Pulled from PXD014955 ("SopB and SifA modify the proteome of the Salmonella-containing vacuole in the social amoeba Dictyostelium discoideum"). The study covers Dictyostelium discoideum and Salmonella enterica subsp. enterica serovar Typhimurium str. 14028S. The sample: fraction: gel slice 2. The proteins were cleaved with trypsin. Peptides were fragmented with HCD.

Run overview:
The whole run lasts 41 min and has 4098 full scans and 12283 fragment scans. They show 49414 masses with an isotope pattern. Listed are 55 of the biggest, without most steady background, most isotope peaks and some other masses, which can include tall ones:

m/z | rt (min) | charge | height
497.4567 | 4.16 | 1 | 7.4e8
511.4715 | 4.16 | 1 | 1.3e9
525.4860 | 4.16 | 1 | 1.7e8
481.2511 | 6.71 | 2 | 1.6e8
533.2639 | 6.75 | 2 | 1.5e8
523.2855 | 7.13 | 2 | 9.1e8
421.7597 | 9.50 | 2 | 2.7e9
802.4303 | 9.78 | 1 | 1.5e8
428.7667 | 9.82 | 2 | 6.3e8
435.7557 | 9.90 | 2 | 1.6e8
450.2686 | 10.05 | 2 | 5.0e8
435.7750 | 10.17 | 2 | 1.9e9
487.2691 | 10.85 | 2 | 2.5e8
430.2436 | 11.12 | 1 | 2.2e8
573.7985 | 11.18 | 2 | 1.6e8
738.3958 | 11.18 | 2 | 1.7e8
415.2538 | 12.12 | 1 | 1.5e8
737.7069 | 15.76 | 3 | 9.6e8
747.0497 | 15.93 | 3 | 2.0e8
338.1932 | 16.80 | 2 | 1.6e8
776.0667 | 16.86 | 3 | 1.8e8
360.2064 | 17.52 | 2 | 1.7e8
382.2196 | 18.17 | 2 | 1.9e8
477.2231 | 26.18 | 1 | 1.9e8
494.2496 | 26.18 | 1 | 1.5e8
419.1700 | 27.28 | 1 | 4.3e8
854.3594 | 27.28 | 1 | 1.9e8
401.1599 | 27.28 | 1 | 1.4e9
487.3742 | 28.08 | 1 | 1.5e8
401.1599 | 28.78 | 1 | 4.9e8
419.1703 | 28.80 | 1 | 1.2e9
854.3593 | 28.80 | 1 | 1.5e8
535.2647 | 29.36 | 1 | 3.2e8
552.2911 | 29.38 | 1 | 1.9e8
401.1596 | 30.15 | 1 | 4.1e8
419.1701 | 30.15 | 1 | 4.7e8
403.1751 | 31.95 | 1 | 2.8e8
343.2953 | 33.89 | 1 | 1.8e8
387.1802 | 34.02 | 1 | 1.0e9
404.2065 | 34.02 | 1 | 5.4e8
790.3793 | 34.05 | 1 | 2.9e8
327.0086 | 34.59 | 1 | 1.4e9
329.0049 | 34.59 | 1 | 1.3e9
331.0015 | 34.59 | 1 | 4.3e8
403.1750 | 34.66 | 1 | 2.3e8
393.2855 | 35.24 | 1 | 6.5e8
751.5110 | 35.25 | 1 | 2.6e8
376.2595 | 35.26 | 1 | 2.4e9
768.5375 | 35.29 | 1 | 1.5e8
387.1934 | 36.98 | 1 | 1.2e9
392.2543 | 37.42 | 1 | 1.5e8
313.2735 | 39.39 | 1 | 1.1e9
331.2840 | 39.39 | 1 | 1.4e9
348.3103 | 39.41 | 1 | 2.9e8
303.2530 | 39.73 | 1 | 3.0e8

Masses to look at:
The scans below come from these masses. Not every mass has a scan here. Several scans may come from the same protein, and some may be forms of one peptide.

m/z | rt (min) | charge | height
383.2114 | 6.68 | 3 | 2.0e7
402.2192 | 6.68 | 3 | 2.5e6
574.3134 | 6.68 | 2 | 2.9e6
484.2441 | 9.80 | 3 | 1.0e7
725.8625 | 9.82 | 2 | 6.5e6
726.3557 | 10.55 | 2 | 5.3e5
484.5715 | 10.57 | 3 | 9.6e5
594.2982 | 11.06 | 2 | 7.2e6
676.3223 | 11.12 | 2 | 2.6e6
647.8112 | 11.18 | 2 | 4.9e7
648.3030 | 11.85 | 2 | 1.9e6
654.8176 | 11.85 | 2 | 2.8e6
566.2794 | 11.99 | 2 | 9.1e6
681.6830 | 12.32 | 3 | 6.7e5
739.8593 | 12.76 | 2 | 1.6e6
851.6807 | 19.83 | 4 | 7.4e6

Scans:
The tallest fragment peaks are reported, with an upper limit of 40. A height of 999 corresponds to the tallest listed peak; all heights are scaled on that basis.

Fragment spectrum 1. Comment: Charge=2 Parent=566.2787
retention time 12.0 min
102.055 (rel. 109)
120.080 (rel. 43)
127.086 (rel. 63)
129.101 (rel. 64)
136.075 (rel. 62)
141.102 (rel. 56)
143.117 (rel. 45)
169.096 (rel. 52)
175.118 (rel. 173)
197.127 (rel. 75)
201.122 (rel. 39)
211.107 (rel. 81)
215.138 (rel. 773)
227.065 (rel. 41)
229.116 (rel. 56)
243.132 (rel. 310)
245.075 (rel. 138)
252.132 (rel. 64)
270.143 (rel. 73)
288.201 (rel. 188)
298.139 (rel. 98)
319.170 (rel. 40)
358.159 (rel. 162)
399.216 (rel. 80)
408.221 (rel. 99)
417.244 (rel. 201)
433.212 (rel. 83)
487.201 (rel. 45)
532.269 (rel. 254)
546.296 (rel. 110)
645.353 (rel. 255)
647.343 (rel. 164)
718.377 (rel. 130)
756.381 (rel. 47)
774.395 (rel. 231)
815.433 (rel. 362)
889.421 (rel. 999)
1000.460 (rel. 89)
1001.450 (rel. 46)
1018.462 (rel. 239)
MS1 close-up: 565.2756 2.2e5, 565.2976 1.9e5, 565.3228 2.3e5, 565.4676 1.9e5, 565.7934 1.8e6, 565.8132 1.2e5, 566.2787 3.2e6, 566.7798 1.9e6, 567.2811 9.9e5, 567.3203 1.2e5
Fragment annotation: y7 (889.42); a2 (215.14); b2 (243.13); y5 (645.35); y4 (532.27); y8 (1018.46); y6 (774.40); y3 (417.24); y2 (288.20); y1 (175.12); b3 (358.16); int ED (245.08); E immonium (102.06); y8-H2O (1000.46); int ID (229.12); y6-H2O (756.38); b4 (487.20); int ED-H2O (227.07); int ID-CO (201.12)
ID: LEDQ[+0.9840]IDELR
Confidence: almost certain, 99%
Protein: Myosin-2 heavy chain (mhcA, P08799)

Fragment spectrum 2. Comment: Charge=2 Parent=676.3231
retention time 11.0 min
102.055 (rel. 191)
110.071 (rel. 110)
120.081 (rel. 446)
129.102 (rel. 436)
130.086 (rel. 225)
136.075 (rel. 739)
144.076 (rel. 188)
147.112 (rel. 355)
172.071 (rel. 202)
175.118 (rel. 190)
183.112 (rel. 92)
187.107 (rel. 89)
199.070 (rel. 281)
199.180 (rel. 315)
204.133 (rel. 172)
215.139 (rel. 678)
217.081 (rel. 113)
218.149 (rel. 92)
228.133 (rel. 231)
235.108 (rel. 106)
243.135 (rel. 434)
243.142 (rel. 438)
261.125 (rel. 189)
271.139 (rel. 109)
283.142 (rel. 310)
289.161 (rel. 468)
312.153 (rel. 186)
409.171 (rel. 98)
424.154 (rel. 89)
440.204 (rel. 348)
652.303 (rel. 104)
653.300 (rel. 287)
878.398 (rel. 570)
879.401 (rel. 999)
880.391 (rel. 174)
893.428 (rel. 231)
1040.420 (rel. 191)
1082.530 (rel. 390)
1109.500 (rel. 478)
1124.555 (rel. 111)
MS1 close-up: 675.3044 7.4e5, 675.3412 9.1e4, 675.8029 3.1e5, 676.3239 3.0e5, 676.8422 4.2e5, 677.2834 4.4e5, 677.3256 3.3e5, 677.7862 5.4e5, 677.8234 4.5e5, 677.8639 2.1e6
Fragment annotation: a2 (215.14); y9 (1109.50); F immonium (120.08); y1-H2O (129.10); b2 (243.14); y1 (147.11); y7 (893.43); y1-NH3 (130.09); E immonium (102.06); b3-H2O (312.15); y2 (218.15)
ID: LESENED[+57.0215]FLAK
Confidence: less likely, 20%
Other contenders: LESENE[+57.0215]DFLAK (less likely, 15%); anything else (more likely than not, 65%)
The peaks do not settle the modification site.
Protein: Myosin-2 heavy chain (mhcA, P08799), if the peptide is right

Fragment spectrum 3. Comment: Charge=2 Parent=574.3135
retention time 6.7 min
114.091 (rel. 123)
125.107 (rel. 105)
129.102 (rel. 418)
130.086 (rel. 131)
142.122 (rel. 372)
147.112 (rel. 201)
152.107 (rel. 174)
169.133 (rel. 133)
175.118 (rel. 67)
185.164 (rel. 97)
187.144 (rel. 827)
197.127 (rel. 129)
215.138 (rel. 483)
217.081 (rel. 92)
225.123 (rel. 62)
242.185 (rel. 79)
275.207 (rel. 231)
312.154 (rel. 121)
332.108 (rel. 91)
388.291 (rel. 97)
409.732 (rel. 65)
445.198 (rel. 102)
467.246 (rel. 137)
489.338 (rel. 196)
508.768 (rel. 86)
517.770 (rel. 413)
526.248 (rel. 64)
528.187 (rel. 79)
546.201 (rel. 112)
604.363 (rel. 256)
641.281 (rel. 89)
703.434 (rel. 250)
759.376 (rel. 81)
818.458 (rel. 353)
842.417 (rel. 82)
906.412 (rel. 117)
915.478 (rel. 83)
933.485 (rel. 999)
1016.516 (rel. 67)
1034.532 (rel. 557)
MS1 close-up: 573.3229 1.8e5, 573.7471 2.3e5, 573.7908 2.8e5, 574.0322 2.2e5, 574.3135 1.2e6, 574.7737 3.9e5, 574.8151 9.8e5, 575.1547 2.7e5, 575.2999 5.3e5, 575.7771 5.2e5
Fragment annotation: y8 (933.49); a2 (187.14); y9 (1034.53); b2 (215.14); y1-H2O (129.10); y9^2+ (517.77); y7 (818.46); y5 (604.36); y6 (703.43); y2 (275.21); y1 (147.11); y4 (489.34); y8^2+ (467.25); y1-NH3 (130.09); b2-H2O (197.13); b3-H2O (312.15); y3 (388.29); int TD (217.08); int TDD (332.11); b6-H2O (641.28); y9-H2O^2+ (508.77); y8-H2O (915.48); int LK (242.19); y9-H2O (1016.52); y7^2+ (409.73); b5-H2O (526.25)
ID: LTDDVDTLKK
Confidence: almost certain, 99%
Protein: Myosin-2 heavy chain (mhcA, P08799)

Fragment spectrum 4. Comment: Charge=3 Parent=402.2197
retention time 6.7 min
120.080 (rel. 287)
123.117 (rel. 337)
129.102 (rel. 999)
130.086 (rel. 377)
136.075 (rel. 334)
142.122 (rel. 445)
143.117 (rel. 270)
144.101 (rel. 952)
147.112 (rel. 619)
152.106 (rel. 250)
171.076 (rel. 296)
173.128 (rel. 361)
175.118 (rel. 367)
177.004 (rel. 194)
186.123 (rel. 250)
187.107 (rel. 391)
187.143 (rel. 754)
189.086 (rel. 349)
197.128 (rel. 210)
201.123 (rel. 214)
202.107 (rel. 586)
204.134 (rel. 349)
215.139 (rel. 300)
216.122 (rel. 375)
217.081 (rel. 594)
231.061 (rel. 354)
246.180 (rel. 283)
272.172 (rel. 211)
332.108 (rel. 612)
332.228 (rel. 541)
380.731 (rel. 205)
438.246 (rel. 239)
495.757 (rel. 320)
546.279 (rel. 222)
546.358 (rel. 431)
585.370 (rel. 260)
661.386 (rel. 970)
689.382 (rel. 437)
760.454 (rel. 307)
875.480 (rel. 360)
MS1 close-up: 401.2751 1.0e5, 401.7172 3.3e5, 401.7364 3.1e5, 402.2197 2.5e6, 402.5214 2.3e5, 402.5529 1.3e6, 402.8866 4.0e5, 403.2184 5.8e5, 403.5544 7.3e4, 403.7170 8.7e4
Relative to scan 3, this peptide measures about 57.02 Da heavier. Recurring here: scan 3's b2 and y1. Shifted by that mass: that scan's y2 to 332.23, y4 to 546.36, y5 to 661.39, y6 to 760.45, y7 to 875.48.
Fragment annotation: y1-H2O (129.10); y5 (661.39); a2 (187.14); y1 (147.11); int TDD (332.11); y2 (332.23); y4 (546.36); y1-NH3 (130.09); y7 (875.48); y8^2+ (495.76); y6 (760.45); b2 (215.14); y7^2+ (438.25); y9^2+ (546.28); b2-H2O (197.13); y6^2+ (380.73)
ID: LTDDVDTLK[+57.0215]K
Confidence: more likely than not, 70%
Other contenders: LTDDVDTLKK[+57.0215] (less likely, 5%); anything else (less likely, 25%)
The peaks do not settle the modification site.
Protein: Myosin-2 heavy chain (mhcA, P08799), if the peptide is right

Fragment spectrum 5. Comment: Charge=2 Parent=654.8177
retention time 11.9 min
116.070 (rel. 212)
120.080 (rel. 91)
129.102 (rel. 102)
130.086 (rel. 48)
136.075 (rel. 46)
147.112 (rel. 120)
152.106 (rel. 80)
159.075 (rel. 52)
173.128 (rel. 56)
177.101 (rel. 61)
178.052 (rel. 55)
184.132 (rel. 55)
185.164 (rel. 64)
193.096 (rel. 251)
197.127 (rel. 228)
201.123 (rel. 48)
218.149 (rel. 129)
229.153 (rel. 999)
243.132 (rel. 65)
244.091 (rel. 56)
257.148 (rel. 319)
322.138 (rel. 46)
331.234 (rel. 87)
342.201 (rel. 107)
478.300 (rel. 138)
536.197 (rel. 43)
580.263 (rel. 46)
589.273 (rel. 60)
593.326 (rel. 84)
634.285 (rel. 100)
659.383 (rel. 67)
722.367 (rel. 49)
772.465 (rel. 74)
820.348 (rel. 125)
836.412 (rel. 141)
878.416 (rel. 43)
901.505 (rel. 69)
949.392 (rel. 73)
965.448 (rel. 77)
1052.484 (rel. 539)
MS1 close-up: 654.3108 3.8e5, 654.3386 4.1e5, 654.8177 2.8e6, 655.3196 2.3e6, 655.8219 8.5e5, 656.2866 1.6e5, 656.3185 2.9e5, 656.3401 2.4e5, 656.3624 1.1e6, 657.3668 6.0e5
Fragment annotation: a2 (229.15); y9 (1052.48); b2 (257.15); y7 (836.41); y4 (478.30); y2 (218.15); y1 (147.11); y1-H2O (129.10); F immonium (120.08); y3 (331.23); y5 (593.33); y8 (965.45); y10-H2O^2+ (589.27); int EN (244.09); y6 (722.37); y1-NH3 (130.09); y2-NH3 (201.12)
ID: LE[+14.0157]SENEDFLAK
Confidence: highly likely, 90%
Protein: Myosin-2 heavy chain (mhcA, P08799)

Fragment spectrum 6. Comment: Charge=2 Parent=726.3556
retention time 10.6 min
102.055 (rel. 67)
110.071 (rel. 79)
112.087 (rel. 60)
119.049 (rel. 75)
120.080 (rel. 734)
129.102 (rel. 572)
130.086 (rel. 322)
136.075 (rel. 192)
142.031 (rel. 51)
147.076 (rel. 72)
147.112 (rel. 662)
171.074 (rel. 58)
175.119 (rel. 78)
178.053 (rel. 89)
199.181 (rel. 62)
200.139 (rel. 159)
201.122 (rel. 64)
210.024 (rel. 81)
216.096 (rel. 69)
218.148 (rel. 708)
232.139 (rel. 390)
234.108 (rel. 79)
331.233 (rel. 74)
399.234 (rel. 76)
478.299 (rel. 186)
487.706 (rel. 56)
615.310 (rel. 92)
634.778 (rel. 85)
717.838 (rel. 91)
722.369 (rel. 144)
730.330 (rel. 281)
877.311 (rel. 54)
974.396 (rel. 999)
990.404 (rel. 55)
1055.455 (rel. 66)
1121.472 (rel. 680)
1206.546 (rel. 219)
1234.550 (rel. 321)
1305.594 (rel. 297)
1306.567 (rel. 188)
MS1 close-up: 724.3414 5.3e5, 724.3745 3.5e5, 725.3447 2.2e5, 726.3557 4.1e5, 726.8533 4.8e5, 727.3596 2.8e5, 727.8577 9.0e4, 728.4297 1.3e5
Compared with scan 5, the neutral mass is about 143.08 Da heavier. Shared peaks include that scan's y1, y2, y3, y4 and y6.
Fragment annotation: b8 (974.40); F immonium (120.08); y2 (218.15); b9 (1121.47); y1 (147.11); y1-H2O (129.10); y1-NH3 (130.09); b10 (1234.55); b11 (1305.59); b6 (730.33); y4 (478.30); y2-H2O (200.14); y6 (722.37); b5 (615.31); parent-NH3^2+ (717.84); b3 (399.23); y3 (331.23); E immonium (102.06); y2-NH3 (201.12); R-NH3 immonium (112.09); b8^2+ (487.71)
ID: RLESEN[+0.9840]EDFLAK
Confidence: almost certain, 99%
Protein: Myosin-2 heavy chain (mhcA, P08799)

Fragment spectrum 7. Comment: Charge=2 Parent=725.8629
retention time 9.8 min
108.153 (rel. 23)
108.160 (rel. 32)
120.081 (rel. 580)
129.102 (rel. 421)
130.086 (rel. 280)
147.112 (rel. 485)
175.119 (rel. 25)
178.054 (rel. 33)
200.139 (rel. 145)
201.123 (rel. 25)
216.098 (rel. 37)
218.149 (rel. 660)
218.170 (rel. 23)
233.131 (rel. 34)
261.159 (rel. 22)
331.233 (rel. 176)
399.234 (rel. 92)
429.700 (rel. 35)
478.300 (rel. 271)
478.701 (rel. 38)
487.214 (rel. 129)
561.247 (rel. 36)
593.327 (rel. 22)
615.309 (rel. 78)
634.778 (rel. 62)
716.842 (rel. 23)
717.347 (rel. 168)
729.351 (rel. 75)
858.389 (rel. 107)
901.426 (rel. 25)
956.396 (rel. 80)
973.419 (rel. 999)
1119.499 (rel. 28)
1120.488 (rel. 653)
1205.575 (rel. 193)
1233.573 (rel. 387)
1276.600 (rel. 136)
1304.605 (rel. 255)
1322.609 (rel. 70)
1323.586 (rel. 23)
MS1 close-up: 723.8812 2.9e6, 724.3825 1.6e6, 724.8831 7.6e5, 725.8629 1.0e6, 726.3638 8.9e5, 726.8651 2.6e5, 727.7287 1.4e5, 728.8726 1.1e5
Against scan 6, this peptide measures about 0.99 Da lighter. Recurring here: scan 6's b3, b5, y1, y2, y3 and y4. Shifted by that mass, divided by the ion's charge: that scan's b6 to 729.35, b8 to 973.42, b8^2+ to 487.21, b9 to 1120.49, b10 to 1233.57.
Fragment annotation: b8 (973.42); y2 (218.15); b9 (1120.49); F immonium (120.08); y1 (147.11); y1-H2O (129.10); b10 (1233.57); y1-NH3 (130.09); y4 (478.30); b11 (1304.61); a10 (1205.58); y3 (331.23); parent-NH3^2+ (717.35); y2-H2O (200.14); y11-H2O (1276.60); b8^2+ (487.21); b7 (858.39); b3 (399.23); b8-NH3 (956.40); b5 (615.31); b6 (729.35); b8-NH3^2+ (478.70); b7^2+ (429.70); y2-NH3 (201.12); int FL (261.16); y5 (593.33)
ID: RLESENEDFLAK
Confidence: almost certain, 99%
Protein: Myosin-2 heavy chain (mhcA, P08799)

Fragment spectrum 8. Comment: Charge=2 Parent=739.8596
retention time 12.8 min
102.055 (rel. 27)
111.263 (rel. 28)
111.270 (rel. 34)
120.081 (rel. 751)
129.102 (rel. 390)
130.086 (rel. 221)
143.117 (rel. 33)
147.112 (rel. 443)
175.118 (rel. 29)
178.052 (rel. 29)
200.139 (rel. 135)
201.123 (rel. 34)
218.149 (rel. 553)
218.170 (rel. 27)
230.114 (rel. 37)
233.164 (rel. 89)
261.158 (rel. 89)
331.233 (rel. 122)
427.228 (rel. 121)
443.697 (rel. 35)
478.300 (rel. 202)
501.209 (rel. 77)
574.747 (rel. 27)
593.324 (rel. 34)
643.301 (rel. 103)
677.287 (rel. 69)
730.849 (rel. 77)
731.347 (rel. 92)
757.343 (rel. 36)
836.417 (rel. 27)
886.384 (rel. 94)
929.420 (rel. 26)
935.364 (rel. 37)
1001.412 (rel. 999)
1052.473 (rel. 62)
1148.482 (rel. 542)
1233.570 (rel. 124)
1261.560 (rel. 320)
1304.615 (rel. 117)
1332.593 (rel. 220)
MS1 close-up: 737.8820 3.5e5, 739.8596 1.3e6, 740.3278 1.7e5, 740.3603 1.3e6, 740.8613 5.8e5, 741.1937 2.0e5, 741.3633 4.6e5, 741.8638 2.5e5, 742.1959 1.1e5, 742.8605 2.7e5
Relative to scan 7, this peptide measures about 27.99 Da heavier. The peaks in common include that scan's y1, y2, y3, y4 and y5. Shifted by that mass, divided by the ion's charge: that scan's b3 to 427.23, b5 to 643.30, b6 to 757.34, b7 to 886.38, b7^2+ to 443.70.
Fragment annotation: b8 (1001.41); F immonium (120.08); y2 (218.15); b9 (1148.48); y1 (147.11); y1-H2O (129.10); b10 (1261.56); y1-NH3 (130.09); b11 (1332.59); y4 (478.30); y2-H2O (200.14); a10 (1233.57); y3 (331.23); b3 (427.23); b5 (643.30); b7 (886.38); parent-NH3^2+ (731.35); int FL-CO (233.16); int FL (261.16); parent-H2O^2+ (730.85); b8^2+ (501.21); b6 (757.34); b7^2+ (443.70); y2-NH3 (201.12); y5 (593.32); b9^2+ (574.75); y7 (836.42); E immonium (102.06)
ID: [+27.9949]-RLESENEDFLAK
Confidence: more likely than not, 70%
Other contenders: anything else (less likely, 30%)
Protein: Myosin-2 heavy chain (mhcA, P08799), if the peptide is right

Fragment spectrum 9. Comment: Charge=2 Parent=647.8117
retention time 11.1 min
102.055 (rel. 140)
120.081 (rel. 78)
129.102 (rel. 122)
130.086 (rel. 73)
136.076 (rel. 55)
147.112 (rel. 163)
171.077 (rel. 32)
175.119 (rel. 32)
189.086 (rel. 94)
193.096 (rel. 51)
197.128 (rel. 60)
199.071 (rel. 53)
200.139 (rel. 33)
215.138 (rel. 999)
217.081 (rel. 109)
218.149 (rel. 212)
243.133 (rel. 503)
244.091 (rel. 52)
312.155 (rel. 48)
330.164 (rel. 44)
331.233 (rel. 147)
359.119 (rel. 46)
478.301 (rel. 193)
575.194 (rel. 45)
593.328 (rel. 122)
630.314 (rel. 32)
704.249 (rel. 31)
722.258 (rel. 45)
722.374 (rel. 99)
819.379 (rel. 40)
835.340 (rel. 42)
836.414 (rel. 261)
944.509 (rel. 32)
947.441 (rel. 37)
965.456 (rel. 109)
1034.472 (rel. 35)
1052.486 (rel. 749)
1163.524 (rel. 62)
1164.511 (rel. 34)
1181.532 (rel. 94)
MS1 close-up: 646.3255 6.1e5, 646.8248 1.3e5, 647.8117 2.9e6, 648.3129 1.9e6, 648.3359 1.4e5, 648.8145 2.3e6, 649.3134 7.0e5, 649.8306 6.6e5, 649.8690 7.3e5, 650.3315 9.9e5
Compared with scan 5, this peptide measures about 14.01 Da lighter. Recurring here: that scan's y2, y3, y4, y5, y6, y7, y8 and y9. Moved by the same mass: that scan's b2 to 243.13.
Fragment annotation: a2 (215.14); y9 (1052.49); b2 (243.13); y7 (836.41); y2 (218.15); y4 (478.30); y1 (147.11); y3 (331.23); E immonium (102.06); y5 (593.33); y1-H2O (129.10); int ES (217.08); y8 (965.46); y6 (722.37); int ES-CO (189.09); y10 (1181.53); F immonium (120.08); y1-NH3 (130.09); y10-H2O (1163.52); int ES-H2O (199.07); int EN (244.09); b3-H2O (312.16); int NED (359.12); b3 (330.16); y7-NH3 (819.38); y8-H2O (947.44); y9-H2O (1034.47); y10-NH3 (1164.51); y2-H2O (200.14)
ID: LESENEDFLAK
Confidence: almost certain, 99%
Protein: Myosin-2 heavy chain (mhcA, P08799)

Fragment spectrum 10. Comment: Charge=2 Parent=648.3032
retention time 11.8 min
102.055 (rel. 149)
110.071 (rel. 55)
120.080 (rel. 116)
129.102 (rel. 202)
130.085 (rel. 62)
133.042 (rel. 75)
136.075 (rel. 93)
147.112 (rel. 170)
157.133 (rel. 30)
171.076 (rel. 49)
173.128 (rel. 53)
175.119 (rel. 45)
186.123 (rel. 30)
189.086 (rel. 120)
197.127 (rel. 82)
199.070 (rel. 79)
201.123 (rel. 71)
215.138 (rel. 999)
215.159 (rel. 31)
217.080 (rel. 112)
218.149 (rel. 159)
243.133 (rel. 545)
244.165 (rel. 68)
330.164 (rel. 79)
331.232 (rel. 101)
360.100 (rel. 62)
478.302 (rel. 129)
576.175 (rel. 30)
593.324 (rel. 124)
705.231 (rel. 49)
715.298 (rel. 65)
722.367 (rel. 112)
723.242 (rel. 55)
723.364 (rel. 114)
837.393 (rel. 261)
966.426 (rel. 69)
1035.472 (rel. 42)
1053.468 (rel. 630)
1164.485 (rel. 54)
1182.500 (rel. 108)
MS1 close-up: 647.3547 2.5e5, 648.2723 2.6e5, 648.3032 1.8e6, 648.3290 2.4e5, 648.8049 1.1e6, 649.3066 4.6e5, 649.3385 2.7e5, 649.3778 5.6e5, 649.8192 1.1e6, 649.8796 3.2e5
Relative to scan 9, this peptide measures about 0.98 Da heavier. Recurring here: scan 9's b2, b3, y1, y2, y3, y4, y5 and y6. Shifted by that mass: that scan's y7 to 837.39, y8 to 966.43, y9 to 1053.47, y10 to 1182.50.
Fragment annotation: a2 (215.14); y9 (1053.47); b2 (243.13); y7 (837.39); y1-H2O (129.10); y1 (147.11); y2 (218.15); E immonium (102.06); y4 (478.30); y5 (593.32); int ES-CO (189.09); F immonium (120.08); y6 (722.37); int ES (217.08); y10 (1182.50); y3 (331.23); int ES-H2O (199.07); b3 (330.16); y2-NH3 (201.12); y8 (966.43); y1-NH3 (130.09); int N[+0.9840]ED (360.10)
ID: LESEN[+0.9840]EDFLAK
Confidence: almost certain, 99%
Protein: Myosin-2 heavy chain (mhcA, P08799)

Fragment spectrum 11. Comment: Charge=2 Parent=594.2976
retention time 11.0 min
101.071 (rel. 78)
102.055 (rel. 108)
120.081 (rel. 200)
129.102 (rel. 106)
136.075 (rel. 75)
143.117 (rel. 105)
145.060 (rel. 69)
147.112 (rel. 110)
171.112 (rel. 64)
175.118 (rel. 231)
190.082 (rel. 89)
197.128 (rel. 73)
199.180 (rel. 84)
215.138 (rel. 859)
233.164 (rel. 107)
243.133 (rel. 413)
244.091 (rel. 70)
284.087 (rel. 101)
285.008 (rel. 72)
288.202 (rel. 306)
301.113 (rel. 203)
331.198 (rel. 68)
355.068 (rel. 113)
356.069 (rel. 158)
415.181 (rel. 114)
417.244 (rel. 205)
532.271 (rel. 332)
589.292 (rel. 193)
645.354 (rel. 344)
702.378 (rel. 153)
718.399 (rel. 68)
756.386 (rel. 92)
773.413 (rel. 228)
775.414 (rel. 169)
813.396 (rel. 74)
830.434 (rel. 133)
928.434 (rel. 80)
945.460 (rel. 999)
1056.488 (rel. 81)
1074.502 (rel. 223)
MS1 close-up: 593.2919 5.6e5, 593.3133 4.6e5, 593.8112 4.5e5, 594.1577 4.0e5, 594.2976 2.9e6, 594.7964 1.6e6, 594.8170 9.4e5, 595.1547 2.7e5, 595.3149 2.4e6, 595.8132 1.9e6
Compared with scan 1, this peptide measures about 56.04 Da heavier. Shared peaks include scan 1's b2, y1, y2, y3, y4 and y5. Moved by the same mass: that scan's y7 to 945.46, y8 to 1074.50.
Fragment annotation: y7 (945.46); a2 (215.14); b2 (243.13); y5 (645.35); y4 (532.27); y2 (288.20); y1 (175.12); y6 (773.41); y8 (1074.50); y3 (417.24); int D[+57.0215]Q (301.11); b3 (415.18); E immonium (102.06); y6-NH3 (756.39); y8-H2O (1056.49); y7-NH3 (928.43); Q immonium (101.07)
ID: LED[+57.0215]QIDELR
Confidence: more likely than not, 75%
Other contenders: anything else (less likely, 25%)
Protein: Myosin-2 heavy chain (mhcA, P08799), if the peptide is right

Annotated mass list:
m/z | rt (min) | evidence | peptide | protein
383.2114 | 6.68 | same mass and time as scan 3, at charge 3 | LTDDVDTLKK | mhcA
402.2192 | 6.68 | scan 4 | LTDDVDTLK[+57.0215]K (uncertain) | mhcA, if the peptide is right
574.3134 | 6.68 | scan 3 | LTDDVDTLKK | mhcA
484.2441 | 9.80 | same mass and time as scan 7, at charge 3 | RLESENEDFLAK | mhcA
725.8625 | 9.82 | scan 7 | RLESENEDFLAK | mhcA
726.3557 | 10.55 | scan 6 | RLESEN[+0.9840]EDFLAK | mhcA
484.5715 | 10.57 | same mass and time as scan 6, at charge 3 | RLESEN[+0.9840]EDFLAK | mhcA
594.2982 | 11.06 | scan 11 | LED[+57.0215]QIDELR (uncertain) | mhcA, if the peptide is right
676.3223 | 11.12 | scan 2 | LESENED[+57.0215]FLAK (only a guess) | mhcA, if the peptide is right
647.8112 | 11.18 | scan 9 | LESENEDFLAK | mhcA
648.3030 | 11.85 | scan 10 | LESEN[+0.9840]EDFLAK | mhcA
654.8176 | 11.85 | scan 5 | LE[+14.0157]SENEDFLAK | mhcA
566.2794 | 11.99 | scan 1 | LEDQ[+0.9840]IDELR | mhcA
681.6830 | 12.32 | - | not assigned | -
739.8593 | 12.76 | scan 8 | [+27.9949]-RLESENEDFLAK (uncertain) | mhcA, if the peptide is right
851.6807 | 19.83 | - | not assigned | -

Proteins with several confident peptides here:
- Scans 1, 3, 5, 6, 7, 9 and 10: 4 peptides of Myosin-2 heavy chain (mhcA, P08799). These scans cover residues 1760-1769, 1787-1798 and 1844-1852 of its 2116 residues. Scans 2, 4, 8 and 11 may belong here too.